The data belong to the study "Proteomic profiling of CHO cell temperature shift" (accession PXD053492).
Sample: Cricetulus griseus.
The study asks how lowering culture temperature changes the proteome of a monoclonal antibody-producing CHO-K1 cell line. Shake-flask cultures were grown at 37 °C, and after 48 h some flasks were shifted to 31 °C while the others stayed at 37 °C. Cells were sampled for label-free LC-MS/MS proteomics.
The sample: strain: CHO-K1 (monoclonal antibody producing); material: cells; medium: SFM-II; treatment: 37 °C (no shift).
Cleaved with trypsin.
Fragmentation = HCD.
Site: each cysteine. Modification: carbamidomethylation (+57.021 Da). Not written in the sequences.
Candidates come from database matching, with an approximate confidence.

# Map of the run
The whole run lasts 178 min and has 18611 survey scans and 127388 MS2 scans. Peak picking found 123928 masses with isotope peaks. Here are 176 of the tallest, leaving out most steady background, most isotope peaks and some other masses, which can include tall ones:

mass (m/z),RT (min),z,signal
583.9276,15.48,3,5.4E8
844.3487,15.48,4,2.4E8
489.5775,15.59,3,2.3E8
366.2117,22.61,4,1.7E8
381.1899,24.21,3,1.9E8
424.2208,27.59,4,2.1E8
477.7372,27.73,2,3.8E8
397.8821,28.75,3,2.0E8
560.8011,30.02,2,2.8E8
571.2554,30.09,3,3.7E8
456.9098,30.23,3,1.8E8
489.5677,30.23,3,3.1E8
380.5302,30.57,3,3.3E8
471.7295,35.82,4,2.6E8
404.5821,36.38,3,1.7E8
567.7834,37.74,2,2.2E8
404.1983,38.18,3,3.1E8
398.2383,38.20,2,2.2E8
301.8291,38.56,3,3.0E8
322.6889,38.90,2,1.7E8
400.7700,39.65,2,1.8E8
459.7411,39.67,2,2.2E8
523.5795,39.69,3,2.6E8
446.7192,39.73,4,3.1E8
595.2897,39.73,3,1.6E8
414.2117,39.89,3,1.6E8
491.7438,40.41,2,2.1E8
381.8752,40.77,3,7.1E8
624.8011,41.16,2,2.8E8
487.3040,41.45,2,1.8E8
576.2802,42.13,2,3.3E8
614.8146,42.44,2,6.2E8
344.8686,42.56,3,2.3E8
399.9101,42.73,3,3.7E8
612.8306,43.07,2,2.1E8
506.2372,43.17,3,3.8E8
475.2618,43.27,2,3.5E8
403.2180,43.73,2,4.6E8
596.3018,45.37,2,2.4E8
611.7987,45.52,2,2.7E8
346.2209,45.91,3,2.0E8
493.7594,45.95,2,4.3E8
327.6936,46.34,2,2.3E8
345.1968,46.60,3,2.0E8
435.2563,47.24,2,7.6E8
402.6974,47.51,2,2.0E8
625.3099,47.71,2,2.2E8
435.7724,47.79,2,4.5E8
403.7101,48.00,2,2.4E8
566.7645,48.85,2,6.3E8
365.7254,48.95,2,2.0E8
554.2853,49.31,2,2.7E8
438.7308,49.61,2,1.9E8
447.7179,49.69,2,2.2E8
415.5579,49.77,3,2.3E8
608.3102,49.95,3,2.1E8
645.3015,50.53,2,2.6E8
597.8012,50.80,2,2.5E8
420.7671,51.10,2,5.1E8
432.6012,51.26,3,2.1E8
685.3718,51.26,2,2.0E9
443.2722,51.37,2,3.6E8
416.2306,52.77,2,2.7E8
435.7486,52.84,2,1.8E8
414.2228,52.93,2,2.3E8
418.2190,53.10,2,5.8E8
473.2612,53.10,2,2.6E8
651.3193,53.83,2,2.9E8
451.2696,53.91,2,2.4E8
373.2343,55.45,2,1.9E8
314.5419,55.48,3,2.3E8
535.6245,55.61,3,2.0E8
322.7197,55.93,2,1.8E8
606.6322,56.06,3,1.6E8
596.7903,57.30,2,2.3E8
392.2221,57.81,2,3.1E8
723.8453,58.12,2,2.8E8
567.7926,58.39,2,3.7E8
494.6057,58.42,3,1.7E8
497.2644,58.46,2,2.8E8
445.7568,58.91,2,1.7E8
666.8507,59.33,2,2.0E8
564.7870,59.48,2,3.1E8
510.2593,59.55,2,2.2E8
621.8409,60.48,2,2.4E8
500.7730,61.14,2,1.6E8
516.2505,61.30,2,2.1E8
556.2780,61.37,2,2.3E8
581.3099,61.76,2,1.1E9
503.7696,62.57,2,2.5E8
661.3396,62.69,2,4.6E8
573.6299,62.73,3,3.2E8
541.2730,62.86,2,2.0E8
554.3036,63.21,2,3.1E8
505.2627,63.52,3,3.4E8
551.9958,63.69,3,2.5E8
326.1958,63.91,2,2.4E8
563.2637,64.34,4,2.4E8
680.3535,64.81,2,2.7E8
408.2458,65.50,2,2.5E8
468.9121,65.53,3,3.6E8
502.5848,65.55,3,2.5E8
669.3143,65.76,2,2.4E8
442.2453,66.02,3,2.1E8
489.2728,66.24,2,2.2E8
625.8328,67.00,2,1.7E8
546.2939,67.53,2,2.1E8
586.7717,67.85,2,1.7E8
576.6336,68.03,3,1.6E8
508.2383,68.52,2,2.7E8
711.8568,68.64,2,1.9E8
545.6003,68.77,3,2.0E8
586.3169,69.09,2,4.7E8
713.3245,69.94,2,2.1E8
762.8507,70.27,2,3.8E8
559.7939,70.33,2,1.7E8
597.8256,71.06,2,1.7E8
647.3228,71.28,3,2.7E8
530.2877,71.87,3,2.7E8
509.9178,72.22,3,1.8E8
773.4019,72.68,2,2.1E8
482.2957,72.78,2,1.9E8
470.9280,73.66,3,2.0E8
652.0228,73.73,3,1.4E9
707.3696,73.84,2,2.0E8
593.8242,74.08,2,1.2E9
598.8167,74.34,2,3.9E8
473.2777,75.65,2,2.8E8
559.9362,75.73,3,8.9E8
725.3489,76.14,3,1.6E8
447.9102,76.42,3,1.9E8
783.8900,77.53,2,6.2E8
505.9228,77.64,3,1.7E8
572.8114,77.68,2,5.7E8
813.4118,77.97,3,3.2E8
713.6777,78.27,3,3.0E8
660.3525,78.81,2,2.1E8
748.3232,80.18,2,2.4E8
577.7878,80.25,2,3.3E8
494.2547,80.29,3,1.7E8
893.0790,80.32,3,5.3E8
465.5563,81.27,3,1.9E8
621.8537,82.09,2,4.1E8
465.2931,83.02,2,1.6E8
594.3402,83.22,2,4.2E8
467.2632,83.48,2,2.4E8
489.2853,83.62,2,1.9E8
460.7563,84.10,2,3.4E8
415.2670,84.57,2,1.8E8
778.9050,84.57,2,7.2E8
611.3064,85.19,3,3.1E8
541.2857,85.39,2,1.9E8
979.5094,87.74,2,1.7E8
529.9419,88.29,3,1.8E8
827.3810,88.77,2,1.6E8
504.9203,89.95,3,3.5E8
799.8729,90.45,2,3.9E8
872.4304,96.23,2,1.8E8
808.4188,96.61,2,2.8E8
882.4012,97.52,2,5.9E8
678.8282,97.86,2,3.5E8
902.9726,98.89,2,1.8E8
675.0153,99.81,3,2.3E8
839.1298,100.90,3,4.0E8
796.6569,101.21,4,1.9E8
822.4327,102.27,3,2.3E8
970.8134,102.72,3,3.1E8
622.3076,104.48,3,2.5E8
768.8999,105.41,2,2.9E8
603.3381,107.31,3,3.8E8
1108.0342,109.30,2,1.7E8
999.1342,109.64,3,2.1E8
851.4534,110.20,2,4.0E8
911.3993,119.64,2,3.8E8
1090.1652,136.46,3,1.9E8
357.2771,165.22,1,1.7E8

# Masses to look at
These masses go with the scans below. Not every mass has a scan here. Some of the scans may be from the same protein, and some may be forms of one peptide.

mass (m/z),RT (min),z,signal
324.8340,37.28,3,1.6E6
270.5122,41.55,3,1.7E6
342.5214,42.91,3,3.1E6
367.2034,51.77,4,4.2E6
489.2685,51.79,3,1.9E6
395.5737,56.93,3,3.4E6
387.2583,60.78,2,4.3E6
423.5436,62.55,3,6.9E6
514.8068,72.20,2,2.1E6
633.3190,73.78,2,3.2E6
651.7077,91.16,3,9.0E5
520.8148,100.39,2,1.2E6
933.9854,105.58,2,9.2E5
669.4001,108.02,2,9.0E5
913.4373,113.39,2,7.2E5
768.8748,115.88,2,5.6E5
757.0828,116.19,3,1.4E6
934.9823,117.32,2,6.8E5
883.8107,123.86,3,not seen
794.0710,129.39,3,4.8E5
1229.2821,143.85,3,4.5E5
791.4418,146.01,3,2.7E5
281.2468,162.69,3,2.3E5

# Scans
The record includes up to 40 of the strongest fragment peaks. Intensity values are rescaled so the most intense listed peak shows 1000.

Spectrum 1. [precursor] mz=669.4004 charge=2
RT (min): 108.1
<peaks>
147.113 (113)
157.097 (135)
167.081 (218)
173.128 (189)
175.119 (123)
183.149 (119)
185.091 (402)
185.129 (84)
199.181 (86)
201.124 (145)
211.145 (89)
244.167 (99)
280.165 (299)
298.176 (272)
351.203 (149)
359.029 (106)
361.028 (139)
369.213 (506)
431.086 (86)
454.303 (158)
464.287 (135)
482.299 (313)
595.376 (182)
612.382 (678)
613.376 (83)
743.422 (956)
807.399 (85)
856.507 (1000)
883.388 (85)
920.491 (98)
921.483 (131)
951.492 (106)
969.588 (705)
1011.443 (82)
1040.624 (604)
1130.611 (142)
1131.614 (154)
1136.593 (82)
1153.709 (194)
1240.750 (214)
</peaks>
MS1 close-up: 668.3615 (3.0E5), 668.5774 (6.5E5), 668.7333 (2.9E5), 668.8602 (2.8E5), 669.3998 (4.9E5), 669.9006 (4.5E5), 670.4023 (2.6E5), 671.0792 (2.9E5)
What each peak is: 175.119 y1+; 612.382 y5+; 743.422 y6+; 856.507 y7+; 969.588 y8+; 1040.624 y9+; 1153.709 y10+; 1240.750 y11+; 185.091 b2+; 298.176 b3+; 369.213 b4+; 482.299 b5+; 595.376 b6+; 167.081 b2-H2O+; 280.165 b3-H2O+; 351.203 b4-H2O+; 464.287 b5-H2O+; 157.097 a2+; 454.303 a5+; 173.128 int SL-CO; 183.149 int PI-CO; 185.129 int LA; 201.124 int SL; 211.145 int PI
First choice: PSLALIMPIVQR
Confidence: firm
Other possibilities: none
From: Translational activator GCN1-like protein (H671_4g13390, A0A061I4X0)

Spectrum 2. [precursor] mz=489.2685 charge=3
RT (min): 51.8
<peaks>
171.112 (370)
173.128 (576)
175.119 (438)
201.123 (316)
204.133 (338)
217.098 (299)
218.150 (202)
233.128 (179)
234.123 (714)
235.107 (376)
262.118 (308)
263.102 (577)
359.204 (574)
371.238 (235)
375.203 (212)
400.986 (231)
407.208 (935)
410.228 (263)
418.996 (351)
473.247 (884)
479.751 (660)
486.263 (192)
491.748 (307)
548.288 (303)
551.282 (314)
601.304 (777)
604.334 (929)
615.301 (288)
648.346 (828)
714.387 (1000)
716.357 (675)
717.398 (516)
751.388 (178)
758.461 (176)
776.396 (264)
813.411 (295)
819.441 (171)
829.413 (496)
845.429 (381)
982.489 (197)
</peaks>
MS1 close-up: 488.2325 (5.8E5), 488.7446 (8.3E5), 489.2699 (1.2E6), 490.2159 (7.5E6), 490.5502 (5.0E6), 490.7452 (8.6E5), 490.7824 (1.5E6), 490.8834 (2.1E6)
What each peak is: 175.119 y1+; 714.387 y6+; 845.429 y7+; 982.489 y8+; 491.748 y8++; 548.288 y9++; 648.346 y11++; 171.112 b2+
First choice: AVSLLHMHTITSR
Confidence: firm
Other possibilities: none
From: Translational activator GCN1-like protein (H671_4g13390, A0A061I4X0)
Looks chimeric with: FDLQNPSR (2+), giving 263.102 b2+; 359.204 y3+; 473.247 y4+; 601.304 y5+; 829.413 y7+

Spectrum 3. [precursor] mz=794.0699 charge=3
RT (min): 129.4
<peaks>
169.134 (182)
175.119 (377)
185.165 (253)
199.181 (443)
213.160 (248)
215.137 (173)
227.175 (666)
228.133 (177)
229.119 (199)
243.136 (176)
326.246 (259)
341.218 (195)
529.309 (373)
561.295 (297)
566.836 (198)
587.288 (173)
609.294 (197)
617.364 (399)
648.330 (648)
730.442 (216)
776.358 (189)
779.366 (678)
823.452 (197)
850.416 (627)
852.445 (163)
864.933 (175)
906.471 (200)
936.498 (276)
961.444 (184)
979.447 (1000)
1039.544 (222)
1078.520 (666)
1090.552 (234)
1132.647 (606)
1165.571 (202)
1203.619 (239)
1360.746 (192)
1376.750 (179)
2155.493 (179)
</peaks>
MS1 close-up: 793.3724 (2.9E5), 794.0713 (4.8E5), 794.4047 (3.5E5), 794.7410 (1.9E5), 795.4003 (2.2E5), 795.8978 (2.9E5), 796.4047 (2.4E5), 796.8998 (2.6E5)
What each peak is: 175.119 y1+; 561.295 y5+; 648.330 y6+; 779.366 y7+; 850.416 y8+; 979.447 y9+; 1078.520 y10+; 213.160 b2+; 341.218 b3+; 617.364 b5+; 730.442 b6+; 1203.619 b11+; 961.444 y9-H2O+; 185.165 a2+; 199.181 int IL-CO; 227.175 int IL; 228.133 int VQ; 229.119 int VE
First choice: LVQYILGTEDAVVEAMSTDAVR
Confidence: firm
Other possibilities: none
From: Alpha- and gamma-adaptin-binding protein p34 (Aagab, G3H8P1)

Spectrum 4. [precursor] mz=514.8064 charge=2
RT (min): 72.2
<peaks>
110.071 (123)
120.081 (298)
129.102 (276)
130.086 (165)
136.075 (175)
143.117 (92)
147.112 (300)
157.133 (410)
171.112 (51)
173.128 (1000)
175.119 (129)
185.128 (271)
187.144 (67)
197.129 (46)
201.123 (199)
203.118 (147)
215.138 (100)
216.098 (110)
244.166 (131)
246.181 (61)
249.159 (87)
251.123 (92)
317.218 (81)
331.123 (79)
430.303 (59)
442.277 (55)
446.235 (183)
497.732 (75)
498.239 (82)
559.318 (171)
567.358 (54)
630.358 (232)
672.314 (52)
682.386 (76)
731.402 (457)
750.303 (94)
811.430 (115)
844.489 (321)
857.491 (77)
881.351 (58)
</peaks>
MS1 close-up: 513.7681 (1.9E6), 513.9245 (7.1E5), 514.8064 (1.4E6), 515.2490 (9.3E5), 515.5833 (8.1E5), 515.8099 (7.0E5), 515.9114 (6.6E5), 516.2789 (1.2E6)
What each peak is: 175.119 y1+; 446.235 y4+; 559.318 y5+; 630.358 y6+; 731.402 y7+; 844.489 y8+; 185.128 b2+; 157.133 a2+
First choice: AIITALGVDR
Confidence: firm
Other possibilities: none
From: Translational activator GCN1-like protein (H671_4g13390, A0A061I4X0)

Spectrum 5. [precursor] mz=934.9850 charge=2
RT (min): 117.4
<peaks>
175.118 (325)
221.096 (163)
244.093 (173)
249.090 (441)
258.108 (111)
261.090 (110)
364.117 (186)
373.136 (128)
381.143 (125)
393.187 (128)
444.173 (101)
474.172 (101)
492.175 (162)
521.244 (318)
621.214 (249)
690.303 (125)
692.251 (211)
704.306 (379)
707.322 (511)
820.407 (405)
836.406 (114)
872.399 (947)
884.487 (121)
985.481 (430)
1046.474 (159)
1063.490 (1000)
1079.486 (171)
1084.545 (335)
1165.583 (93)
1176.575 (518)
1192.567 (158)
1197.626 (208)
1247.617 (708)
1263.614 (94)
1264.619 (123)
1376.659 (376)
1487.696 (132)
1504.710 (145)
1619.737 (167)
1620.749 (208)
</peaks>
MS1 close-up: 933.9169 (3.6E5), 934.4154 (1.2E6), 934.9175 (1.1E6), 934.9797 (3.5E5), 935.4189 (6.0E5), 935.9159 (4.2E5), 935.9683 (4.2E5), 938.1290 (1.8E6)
What each peak is: 704.306 y6+; 872.399 y8+; 985.481 y9+; 1084.545 y10+; 1197.626 y11+; 884.487 b8+
First choice: GLMELQLVLPAPDTDEK
Confidence: good
Other possibilities: none
From: Translational activator GCN1-like protein (H671_4g13390, A0A061I4X0)

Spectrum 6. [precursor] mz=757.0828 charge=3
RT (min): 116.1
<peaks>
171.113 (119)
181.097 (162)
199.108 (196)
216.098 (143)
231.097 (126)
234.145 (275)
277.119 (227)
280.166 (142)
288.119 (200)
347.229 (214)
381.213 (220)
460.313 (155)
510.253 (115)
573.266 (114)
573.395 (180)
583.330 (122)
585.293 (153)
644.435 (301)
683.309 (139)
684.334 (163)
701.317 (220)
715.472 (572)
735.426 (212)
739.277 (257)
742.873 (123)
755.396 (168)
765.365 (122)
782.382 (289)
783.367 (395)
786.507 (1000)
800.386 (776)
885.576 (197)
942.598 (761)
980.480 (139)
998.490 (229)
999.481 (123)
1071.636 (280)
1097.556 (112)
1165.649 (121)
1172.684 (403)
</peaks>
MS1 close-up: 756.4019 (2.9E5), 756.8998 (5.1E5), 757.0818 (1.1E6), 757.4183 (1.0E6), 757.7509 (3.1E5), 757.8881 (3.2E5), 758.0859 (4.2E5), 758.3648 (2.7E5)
What each peak is: 234.145 y2+; 347.229 y3+; 460.313 y4+; 573.395 y5+; 644.435 y6+; 715.472 y7+; 786.507 y8+; 885.576 y9+; 942.598 y10+; 1071.636 y11+; 1172.684 y12+; 735.426 y15++; 573.266 b6+; 701.317 b7+; 800.386 b8+; 998.490 b10+; 1097.556 b11+; 683.309 b7-H2O+; 782.382 b8-H2O+; 783.367 b8-NH3+; 980.480 b10-H2O+; 171.113 int VA; 181.097 int PT-H2O; 199.108 int PT; 216.098 int SQ; 231.097 int TE; 288.119 int TEG
First choice: AASQNTQVPTVTEGVAAALLLSK
Confidence: firm
Other possibilities: none
From: Translational activator GCN1-like protein (H671_4g13390, A0A061I4X0)

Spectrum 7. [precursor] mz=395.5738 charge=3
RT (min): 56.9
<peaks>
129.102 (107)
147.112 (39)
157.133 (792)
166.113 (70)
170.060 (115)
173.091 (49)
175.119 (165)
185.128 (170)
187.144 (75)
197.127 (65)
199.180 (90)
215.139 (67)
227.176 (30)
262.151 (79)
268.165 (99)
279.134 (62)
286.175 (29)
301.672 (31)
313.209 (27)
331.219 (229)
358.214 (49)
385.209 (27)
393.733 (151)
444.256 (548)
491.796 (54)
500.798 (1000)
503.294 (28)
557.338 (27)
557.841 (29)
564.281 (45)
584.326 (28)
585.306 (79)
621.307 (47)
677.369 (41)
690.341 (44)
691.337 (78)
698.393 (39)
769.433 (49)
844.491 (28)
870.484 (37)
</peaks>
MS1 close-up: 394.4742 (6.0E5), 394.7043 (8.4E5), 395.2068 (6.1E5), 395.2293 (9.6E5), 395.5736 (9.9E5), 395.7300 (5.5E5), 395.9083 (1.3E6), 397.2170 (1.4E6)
What each peak is: 175.119 y1+; 331.219 y2+; 166.113 y2++; 301.672 y5++; 358.214 y6++; 393.733 y7++; 444.256 y8++; 500.798 y9++; 557.338 y10++; 185.128 b2+; 313.209 y2-H2O+; 584.326 y5-H2O+; 585.306 y5-NH3+; 698.393 y6-NH3+; 769.433 y7-NH3+; 870.484 y8-NH3+; 491.796 y9-H2O++; 157.133 a2+; 173.091 int TA; 187.144 int IT-CO; 197.127 int IT-H2O; 199.180 int II-CO; 215.139 int IT; 227.176 int II; 268.165 int ITA-H2O; 286.175 int ITA; 385.209 int LGVD; 557.841 y10++ M+1
First choice: AIITALGVDRR
Confidence: firm
Other possibilities: none
From: Translational activator GCN1-like protein (H671_4g13390, A0A061I4X0)

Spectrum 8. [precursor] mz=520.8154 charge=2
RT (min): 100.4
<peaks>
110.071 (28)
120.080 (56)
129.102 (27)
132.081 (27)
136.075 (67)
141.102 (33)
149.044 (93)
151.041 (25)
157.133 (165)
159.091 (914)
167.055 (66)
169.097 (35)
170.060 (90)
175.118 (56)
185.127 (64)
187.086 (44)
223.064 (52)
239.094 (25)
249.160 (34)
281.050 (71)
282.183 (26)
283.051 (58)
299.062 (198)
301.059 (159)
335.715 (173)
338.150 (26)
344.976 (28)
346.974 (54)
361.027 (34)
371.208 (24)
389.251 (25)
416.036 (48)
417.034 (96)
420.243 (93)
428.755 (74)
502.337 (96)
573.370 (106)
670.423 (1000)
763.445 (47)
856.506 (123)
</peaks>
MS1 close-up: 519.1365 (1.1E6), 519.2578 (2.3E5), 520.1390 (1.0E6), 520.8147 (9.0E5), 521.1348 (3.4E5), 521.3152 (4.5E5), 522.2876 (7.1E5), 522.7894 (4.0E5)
What each peak is: 175.118 y1+; 389.251 y3+; 502.337 y4+; 573.370 y5+; 670.423 y6+; 335.715 y6++; 856.506 y7+; 428.755 y7++; 185.127 b2+; 371.208 b3+; 420.243 y7-NH3++; 157.133 a2+; 141.102 int PA-CO; 169.097 int PA; 282.183 int PAL; 159.091 immonium W
First choice: ALWPALLTR
Confidence: firm
Other possibilities: none
From: Translational activator GCN1-like protein (H671_4g13390, A0A061I4X0)

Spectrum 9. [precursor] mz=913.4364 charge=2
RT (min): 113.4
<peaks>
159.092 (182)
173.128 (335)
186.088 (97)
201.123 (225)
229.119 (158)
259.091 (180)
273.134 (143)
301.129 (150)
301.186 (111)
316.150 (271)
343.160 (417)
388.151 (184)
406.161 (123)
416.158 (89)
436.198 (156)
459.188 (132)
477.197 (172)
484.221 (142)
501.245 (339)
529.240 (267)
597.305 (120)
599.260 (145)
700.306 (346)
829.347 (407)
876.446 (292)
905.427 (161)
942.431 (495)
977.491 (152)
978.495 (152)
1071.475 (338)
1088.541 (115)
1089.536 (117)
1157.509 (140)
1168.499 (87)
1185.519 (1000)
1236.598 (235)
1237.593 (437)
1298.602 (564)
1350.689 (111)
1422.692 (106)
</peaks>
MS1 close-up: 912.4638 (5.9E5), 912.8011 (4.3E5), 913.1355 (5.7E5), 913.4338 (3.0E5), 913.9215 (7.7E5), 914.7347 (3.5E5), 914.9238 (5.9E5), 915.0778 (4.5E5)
What each peak is: 876.446 y8+; 977.491 y9+; 1236.598 y11+; 259.091 b2+; 406.161 b3+; 477.197 b4+; 388.151 b3-H2O+; 459.188 b4-H2O+; 978.495 y9+ M+1
First choice: EEFAIMQTPAGELFDK
Confidence: good
Other possibilities: none
From: Translational activator GCN1-like protein (H671_4g13390, A0A061I4X0)

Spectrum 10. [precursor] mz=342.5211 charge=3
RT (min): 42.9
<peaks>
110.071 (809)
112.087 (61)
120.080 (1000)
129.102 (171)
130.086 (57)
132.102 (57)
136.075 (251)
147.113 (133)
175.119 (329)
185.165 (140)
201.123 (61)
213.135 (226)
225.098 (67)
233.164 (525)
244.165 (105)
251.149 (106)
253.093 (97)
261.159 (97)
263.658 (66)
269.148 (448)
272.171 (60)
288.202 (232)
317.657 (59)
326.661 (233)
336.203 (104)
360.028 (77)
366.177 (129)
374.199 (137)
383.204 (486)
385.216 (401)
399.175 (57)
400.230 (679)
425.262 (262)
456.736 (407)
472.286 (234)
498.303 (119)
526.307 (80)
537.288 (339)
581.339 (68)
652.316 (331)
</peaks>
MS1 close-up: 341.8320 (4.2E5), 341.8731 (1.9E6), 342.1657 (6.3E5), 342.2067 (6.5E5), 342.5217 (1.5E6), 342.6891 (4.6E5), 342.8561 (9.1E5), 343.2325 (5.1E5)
What each peak is: 175.119 y1+; 400.230 y3+; 537.288 y4+; 269.148 y4++; 652.316 y5+; 326.661 y5++; 383.204 y6++; 456.736 y7++; 261.159 b2+; 317.657 y5-H2O++; 374.199 y6-H2O++; 233.164 a2+; 225.098 int DH-CO; 253.093 int DH; 366.177 int LDH; 110.071 immonium H; 112.087 immonium R-NH3; 120.080 immonium F
First choice: LFLDHPQR
Confidence: firm
Other possibilities: none
From: Translational activator GCN1-like protein (H671_4g13390, A0A061I4X0)
Looks chimeric with: RLDLTHLR (3+), giving 288.202 y2+; 385.216 b3+; 425.262 y3+; 498.303 b4+; 526.307 y4+

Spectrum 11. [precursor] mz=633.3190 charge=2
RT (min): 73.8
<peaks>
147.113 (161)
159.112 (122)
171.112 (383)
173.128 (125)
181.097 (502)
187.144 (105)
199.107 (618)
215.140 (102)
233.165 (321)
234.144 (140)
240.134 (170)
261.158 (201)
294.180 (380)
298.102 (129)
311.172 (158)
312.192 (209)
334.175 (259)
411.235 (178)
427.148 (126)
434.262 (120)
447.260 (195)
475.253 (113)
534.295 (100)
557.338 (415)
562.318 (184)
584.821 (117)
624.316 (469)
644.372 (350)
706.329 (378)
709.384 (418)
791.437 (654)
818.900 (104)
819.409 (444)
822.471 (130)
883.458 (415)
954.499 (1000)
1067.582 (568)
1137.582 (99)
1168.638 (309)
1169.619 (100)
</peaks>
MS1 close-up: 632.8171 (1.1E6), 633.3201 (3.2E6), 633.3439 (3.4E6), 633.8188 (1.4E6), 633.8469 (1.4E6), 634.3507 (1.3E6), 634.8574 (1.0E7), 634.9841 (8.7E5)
What each peak is: 147.113 y1+; 234.144 y2+; 434.262 y4+; 562.318 y5+; 709.384 y6+; 822.471 y7+; 1137.582 y10+; 298.102 b3-NH3+; 427.148 b4-NH3+; 624.316 precursor-H2O++
First choice: QGEELFQSLSK
Confidence: firm
Other possibilities: none
From: Translational activator GCN1-like protein (H671_4g13390, A0A061I4X0)

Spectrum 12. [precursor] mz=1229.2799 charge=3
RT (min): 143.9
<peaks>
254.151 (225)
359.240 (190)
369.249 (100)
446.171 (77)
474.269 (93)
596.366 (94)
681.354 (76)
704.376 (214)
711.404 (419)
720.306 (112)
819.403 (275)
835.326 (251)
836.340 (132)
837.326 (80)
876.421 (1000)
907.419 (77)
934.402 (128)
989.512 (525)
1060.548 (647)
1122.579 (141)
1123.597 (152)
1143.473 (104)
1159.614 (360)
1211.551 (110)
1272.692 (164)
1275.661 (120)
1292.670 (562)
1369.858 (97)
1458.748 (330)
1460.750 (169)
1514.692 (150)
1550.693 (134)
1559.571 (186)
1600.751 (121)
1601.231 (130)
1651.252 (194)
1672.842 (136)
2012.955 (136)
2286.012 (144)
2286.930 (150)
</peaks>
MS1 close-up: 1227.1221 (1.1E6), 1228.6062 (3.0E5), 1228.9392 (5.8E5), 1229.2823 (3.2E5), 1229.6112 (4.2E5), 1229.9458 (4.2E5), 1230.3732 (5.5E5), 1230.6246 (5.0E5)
What each peak is: 359.240 y3+; 474.269 y4+; 704.376 y6+; 819.403 y7+; 876.421 y8+; 989.512 y9+; 1060.548 y10+; 1159.614 y11+; 1272.692 y12+; 1458.748 y14+; 1672.842 y16+; 369.249 b4+; 596.366 b6+; 711.404 b7+; 1122.579 b11+; 1292.670 b13+; 1275.661 b13-NH3+; 446.171 int CAVD; 720.306 int PYECAV
First choice: VAVVNLDPANEGLPYECAVDVGELVALGDVMDALR as its M+2 isotope
Confidence: good
Other possibilities: none
From: GPN-loop GTPase 2 (Gpn2, A0A061IEV6)

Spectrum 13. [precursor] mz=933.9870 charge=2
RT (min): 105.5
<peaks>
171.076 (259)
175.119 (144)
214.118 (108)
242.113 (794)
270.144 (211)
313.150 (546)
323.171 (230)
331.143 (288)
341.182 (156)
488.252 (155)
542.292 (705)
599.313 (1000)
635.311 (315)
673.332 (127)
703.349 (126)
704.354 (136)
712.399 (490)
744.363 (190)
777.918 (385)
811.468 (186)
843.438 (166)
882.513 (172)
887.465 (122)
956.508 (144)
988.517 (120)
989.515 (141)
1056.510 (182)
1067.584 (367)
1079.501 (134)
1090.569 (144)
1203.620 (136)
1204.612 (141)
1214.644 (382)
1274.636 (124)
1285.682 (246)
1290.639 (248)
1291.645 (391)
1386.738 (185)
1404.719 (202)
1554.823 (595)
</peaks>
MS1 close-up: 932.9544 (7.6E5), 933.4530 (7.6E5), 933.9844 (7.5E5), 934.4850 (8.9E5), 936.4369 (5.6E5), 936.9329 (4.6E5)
What each peak is: 542.292 y6+; 599.313 y7+; 712.399 y8+; 811.468 y9+; 1067.584 y12+; 1214.644 y13+; 1285.682 y14+; 1386.738 y15+; 1554.823 y17+; 777.918 y17++; 171.076 b2+; 242.113 b3+; 313.150 b4+; 1056.510 b12+; 635.311 b8-H2O+; 1404.719 b16-H2O+; 214.118 a3+; 270.144 int PAT; 341.182 int APAT; 488.252 int PATAF
First choice: (+42.01)-AGAAPATAFGQAVIGPPGSGK
Confidence: firm
Other possibilities: none
From: GPN-loop GTPase 2 (Gpn2, A0A061IEV6)
Looks chimeric with: AVCMLSNTTAIAEAWAR (2+), giving 175.119 y1+; 331.143 b3+; 703.349 y6+; 988.517 y9+; 1290.639 y12+

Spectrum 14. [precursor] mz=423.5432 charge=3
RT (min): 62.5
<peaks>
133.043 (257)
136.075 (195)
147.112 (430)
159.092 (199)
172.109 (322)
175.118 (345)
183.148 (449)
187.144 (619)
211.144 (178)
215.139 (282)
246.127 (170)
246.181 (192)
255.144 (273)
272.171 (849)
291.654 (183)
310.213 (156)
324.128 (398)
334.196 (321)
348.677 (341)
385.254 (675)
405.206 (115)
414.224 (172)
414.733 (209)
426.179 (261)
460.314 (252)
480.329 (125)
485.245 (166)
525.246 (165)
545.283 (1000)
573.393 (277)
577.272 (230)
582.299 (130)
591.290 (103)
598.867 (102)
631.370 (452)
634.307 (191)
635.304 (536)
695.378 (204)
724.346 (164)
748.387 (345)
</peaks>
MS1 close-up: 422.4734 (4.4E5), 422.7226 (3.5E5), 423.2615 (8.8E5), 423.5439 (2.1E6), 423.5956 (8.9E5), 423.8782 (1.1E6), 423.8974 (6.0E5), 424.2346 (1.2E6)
What each peak is: 175.118 y1+; 272.171 y2+; 385.254 y3+; 545.283 y4+; 324.128 b3+; 577.272 b6+; 724.346 b7+; 255.144 y2-NH3+; 133.043 immonium C(cam)
First choice: GEHVPGFCLPR
Confidence: firm
Other possibilities: none
From: Translational activator GCN1-like protein (H671_4g13390, A0A061I4X0)
Looks chimeric with: AQREPLLTLVK (3+), giving 147.112 y1+; 246.181 y2+; 460.314 y4+; 485.245 b4+; 573.393 y5+; 582.299 b5+; 695.378 b6+

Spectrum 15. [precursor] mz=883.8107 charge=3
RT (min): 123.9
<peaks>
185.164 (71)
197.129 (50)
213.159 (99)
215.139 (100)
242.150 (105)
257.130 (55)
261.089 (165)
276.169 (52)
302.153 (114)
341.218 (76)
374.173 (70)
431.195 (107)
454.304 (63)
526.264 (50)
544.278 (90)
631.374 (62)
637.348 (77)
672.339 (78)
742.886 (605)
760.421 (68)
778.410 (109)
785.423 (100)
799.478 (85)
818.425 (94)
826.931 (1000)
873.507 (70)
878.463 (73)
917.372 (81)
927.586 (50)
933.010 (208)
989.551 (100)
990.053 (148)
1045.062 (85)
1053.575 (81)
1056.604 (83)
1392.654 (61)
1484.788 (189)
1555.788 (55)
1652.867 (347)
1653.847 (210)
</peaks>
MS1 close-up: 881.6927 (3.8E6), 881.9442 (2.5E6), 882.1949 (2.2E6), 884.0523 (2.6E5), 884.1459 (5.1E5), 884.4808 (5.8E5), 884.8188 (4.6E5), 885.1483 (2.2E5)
What each peak is: 799.478 y7+; 927.586 y8+; 1056.604 y9+; 1484.788 y13+; 742.886 y13++; 1555.788 y14+; 778.410 y14++; 1652.867 y15+; 826.931 y15++; 933.010 y17++; 989.551 y18++; 1053.575 y19++; 302.153 b3+; 431.195 b4+; 544.278 b5+; 672.339 b6+; 785.423 b7+; 818.425 y15-NH3++; 1045.062 y19-NH3++; 526.264 b5-H2O+; 185.164 int LV-CO; 213.159 int LV; 242.150 int LQ; 261.089 int ME; 341.218 int QLV; 374.173 int LME; 454.304 int LQLV; 990.053 y18++ M+1
First choice: GLMELQLVLPAPDTDEKNGLNLLR
Confidence: good
Other possibilities: none
From: Translational activator GCN1-like protein (H671_4g13390, A0A061I4X0)

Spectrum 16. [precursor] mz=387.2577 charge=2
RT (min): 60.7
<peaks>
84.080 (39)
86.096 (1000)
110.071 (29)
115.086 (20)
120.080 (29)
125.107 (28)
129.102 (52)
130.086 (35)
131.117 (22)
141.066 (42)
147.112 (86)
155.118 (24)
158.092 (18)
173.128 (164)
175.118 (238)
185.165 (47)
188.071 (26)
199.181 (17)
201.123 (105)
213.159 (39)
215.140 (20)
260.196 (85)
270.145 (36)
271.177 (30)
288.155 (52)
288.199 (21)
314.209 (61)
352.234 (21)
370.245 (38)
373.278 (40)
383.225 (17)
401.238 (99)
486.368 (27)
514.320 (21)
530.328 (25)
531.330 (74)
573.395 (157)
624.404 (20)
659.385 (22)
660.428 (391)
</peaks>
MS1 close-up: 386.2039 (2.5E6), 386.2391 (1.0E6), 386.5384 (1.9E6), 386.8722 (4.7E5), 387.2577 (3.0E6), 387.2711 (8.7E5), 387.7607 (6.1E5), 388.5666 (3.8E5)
What each peak is: 147.112 y1+; 260.196 y2+; 373.278 y3+; 486.368 y4+; 573.395 y5+; 660.428 y6+; 201.123 b2+; 288.155 b3+; 401.238 b4+; 514.320 b5+; 129.102 y1-H2O+; 130.086 y1-NH3+; 270.145 b3-H2O+; 383.225 b4-H2O+; 173.128 a2+; 314.209 int SLL; 84.080 immonium K-NH3; 86.096 immonium L/I
First choice: LSSLLIK
Confidence: firm
Other possibilities: none
From: Translational activator GCN1-like protein (H671_4g13390, A0A061I4X0)

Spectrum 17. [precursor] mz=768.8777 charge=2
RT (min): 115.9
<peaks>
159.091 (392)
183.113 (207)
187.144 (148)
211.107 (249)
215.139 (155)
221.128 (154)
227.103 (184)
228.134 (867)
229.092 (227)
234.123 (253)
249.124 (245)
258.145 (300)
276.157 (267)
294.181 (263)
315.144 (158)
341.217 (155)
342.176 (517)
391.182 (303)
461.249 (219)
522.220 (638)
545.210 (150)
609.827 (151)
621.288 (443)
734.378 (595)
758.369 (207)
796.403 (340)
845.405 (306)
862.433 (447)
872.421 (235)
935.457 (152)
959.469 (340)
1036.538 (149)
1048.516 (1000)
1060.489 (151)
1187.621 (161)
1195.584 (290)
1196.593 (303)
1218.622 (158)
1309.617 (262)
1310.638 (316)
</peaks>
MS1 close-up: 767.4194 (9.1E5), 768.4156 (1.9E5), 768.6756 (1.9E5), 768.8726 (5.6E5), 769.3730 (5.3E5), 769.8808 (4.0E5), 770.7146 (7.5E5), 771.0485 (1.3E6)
What each peak is: 276.157 y2+; 391.182 y3+; 522.220 y4+; 621.288 y5+; 734.378 y6+; 862.433 y7+; 1048.516 y8+; 1195.584 y9+; 1309.617 y10+; 228.134 b2+; 342.176 b3+; 258.145 y2-H2O+; 845.405 y7-NH3+; 211.107 b2-NH3+; 229.092 int NN; 315.144 int WQ; 341.217 int QLV; 159.091 immonium W; 1196.593 y9+ M+1
First choice: LNNFWQLVMDEK
Confidence: firm
Other possibilities: none
From: Translational activator GCN1-like protein (H671_4g13390, A0A061I4X0)

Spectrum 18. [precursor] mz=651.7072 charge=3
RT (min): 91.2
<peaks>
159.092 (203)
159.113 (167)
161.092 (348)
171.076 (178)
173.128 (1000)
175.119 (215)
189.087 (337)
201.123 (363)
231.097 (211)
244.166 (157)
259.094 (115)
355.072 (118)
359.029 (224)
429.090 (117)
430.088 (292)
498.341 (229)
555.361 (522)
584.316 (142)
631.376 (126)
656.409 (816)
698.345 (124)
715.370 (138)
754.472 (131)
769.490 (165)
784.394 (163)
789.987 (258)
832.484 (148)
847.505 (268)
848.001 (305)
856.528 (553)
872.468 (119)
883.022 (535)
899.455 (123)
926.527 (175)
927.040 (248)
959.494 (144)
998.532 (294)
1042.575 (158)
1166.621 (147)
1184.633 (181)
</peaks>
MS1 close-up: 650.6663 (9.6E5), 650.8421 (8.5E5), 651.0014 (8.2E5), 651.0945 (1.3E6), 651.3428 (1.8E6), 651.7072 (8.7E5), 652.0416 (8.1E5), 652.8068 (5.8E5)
What each peak is: 175.119 y1+; 498.341 y4+; 555.361 y5+; 656.409 y6+; 769.490 y7+; 856.528 y8+; 754.472 y14++; 789.987 y15++; 847.505 y16++; 883.022 y17++; 926.527 y18++; 189.087 b2+; 715.370 b7+; 899.455 b9+; 998.532 b10+; 1184.633 b12+; 171.076 b2-H2O+; 698.345 b7-NH3+; 1166.621 b12-H2O+; 161.092 a2+; 173.128 int SI-CO; 201.123 int SI; 848.001 y16++ M+1
First choice: TSADALRPSVVSITGPLIR
Confidence: firm
Other possibilities: none
From: Translational activator GCN1-like protein (H671_4g13390, A0A061I4X0)

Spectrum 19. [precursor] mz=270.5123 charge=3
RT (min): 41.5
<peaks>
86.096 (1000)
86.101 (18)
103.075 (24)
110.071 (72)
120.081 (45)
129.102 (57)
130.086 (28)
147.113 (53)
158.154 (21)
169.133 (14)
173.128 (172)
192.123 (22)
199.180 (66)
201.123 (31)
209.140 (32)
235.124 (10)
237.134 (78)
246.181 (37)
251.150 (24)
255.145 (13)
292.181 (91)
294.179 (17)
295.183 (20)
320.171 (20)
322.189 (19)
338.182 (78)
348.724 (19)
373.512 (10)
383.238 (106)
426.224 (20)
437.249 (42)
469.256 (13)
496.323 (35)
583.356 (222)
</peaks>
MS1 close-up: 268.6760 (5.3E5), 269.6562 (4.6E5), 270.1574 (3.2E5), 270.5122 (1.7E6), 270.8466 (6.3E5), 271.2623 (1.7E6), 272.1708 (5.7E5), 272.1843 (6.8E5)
What each peak is: 147.113 y1+; 246.181 y2+; 383.238 y3+; 192.123 y3++; 496.323 y4+; 583.356 y5+; 292.181 y5++; 348.724 y6++; 129.102 y1-H2O+; 130.086 y1-NH3+; 199.180 a2+; 173.128 int IS-CO; 201.123 int IS; 209.140 int HV-CO; 237.134 int HV; 251.150 int IH; 320.171 int SIH-H2O; 338.182 int SIH; 437.249 int SIHV; 86.096 immonium L/I; 110.071 immonium H
First choice: LISIHVK
Confidence: firm
Other possibilities: none
From: Translational activator GCN1-like protein (H671_4g13390, A0A061I4X0)

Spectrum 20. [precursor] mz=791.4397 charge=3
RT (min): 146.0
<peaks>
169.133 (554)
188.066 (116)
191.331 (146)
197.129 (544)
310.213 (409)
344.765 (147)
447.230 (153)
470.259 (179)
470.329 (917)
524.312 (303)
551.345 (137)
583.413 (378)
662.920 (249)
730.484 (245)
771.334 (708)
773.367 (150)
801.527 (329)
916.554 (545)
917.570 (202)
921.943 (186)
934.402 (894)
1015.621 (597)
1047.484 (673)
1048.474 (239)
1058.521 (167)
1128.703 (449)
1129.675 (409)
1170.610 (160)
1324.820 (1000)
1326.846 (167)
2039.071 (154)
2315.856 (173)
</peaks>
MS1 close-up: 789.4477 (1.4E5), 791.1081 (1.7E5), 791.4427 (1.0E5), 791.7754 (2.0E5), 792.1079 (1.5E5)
What each peak is: 470.329 y4+; 583.413 y5+; 730.484 y6+; 801.527 y7+; 916.554 y8+; 1015.621 y9+; 1128.703 y10+; 1324.820 y12+; 662.920 y12++; 771.334 b7+; 934.402 b8+; 1047.484 b9+; 169.133 int PV-CO; 197.129 int PV; 310.213 int IPV
First choice: NPCGLTQYIPVLVDAFLPLLK as its M+1 isotope
Confidence: firm
Other possibilities: none
From: Translational activator GCN1-like protein (H671_4g13390, A0A061I4X0)

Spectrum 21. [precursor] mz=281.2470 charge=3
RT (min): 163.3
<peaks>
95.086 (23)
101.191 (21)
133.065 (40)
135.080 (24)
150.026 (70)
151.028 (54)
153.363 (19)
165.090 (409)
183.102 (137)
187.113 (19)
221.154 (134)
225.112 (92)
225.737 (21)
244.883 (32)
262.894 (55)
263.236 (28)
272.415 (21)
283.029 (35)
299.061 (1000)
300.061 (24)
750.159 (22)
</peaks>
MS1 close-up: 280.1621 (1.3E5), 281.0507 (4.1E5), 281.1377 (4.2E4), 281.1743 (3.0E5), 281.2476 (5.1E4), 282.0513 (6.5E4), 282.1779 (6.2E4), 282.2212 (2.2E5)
What each peak is: nothing assigned
First choice: unidentified

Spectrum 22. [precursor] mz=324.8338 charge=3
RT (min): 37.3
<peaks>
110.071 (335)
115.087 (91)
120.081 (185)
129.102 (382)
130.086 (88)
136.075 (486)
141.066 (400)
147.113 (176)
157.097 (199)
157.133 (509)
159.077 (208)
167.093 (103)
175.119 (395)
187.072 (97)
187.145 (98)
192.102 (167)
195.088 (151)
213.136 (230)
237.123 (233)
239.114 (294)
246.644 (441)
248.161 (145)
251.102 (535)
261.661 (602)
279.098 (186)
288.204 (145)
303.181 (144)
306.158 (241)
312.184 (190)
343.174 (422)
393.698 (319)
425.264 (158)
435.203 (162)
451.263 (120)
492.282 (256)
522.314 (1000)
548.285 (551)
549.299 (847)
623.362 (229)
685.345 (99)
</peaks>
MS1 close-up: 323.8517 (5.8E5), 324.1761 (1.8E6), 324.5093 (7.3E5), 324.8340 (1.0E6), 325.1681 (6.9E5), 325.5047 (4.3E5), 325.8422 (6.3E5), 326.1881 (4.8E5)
What each peak is: 175.119 y1+; 288.204 y2+; 425.264 y3+; 213.136 y3++; 522.314 y4+; 261.661 y4++; 623.362 y5+; 312.184 y5++; 187.072 b2+; 303.181 y5-H2O++; 159.077 a2+; 110.071 immonium H; 136.075 immonium Y
First choice: ADYTPHLR
Confidence: firm
Other possibilities: none
From: Translational activator GCN1-like protein (H671_4g13390, A0A061I4X0)

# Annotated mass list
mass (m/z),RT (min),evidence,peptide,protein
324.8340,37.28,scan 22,ADYTPHLR,Translational activator GCN1-like protein (A0A061I4X0)
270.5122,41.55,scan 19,LISIHVK,Translational activator GCN1-like protein (A0A061I4X0)
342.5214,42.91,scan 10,LFLDHPQR,Translational activator GCN1-like protein (A0A061I4X0)
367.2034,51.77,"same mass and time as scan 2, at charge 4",AVSLLHMHTITSR,Translational activator GCN1-like protein (A0A061I4X0)
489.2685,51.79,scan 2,AVSLLHMHTITSR,Translational activator GCN1-like protein (A0A061I4X0)
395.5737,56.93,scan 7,AIITALGVDRR,Translational activator GCN1-like protein (A0A061I4X0)
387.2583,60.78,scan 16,LSSLLIK,Translational activator GCN1-like protein (A0A061I4X0)
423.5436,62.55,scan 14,GEHVPGFCLPR,Translational activator GCN1-like protein (A0A061I4X0)
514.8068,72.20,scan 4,AIITALGVDR,Translational activator GCN1-like protein (A0A061I4X0)
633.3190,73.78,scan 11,QGEELFQSLSK,Translational activator GCN1-like protein (A0A061I4X0)
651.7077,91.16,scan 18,TSADALRPSVVSITGPLIR,Translational activator GCN1-like protein (A0A061I4X0)
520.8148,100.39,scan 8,ALWPALLTR,Translational activator GCN1-like protein (A0A061I4X0)
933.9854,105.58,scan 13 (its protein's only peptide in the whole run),(+42.01)-AGAAPATAFGQAVIGPPGSGK,Gpn2 (rests on one peptide)
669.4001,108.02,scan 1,PSLALIMPIVQR,Translational activator GCN1-like protein (A0A061I4X0)
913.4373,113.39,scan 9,EEFAIMQTPAGELFDK,Translational activator GCN1-like protein (A0A061I4X0)
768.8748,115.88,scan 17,LNNFWQLVMDEK,Translational activator GCN1-like protein (A0A061I4X0)
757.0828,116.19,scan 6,AASQNTQVPTVTEGVAAALLLSK,Translational activator GCN1-like protein (A0A061I4X0)
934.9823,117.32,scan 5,GLMELQLVLPAPDTDEK,Translational activator GCN1-like protein (A0A061I4X0)
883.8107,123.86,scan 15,GLMELQLVLPAPDTDEKNGLNLLR,Translational activator GCN1-like protein (A0A061I4X0)
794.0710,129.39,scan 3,LVQYILGTEDAVVEAMSTDAVR,Aagab
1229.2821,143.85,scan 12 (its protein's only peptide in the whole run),VAVVNLDPANEGLPYECAVDVGELVALGDVMDALR as its M+2 isotope,Gpn2 (rests on one peptide)
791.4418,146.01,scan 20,NPCGLTQYIPVLVDAFLPLLK as its M+1 isotope,Translational activator GCN1-like protein (A0A061I4X0)
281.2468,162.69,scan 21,no label,-

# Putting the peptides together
- Scans 1, 2, 4, 5, 6, 7, 8, 9, 10, 11, 14, 15, 16, 17, 18, 19, 20 and 22: 18 peptides of Translational activator GCN1-like protein (H671_4g13390, A0A061I4X0). These scans cover residues 620-642, 654-665, 693-700, 829-837, 905-920, 1008-1028, 1089-1101, 1245-1268, 1751-1762, 1839-1849, 2151-2158, 2215-2225, 2261-2279, 2357-2363, 2534-2540 and 2607-2617 of its 2654 residues.
- Scans 12 and 13: 2 peptides of GPN-loop GTPase 2 (Gpn2, A0A061IEV6). These scans cover residues 2-22 and 40-74 of its 310 residues.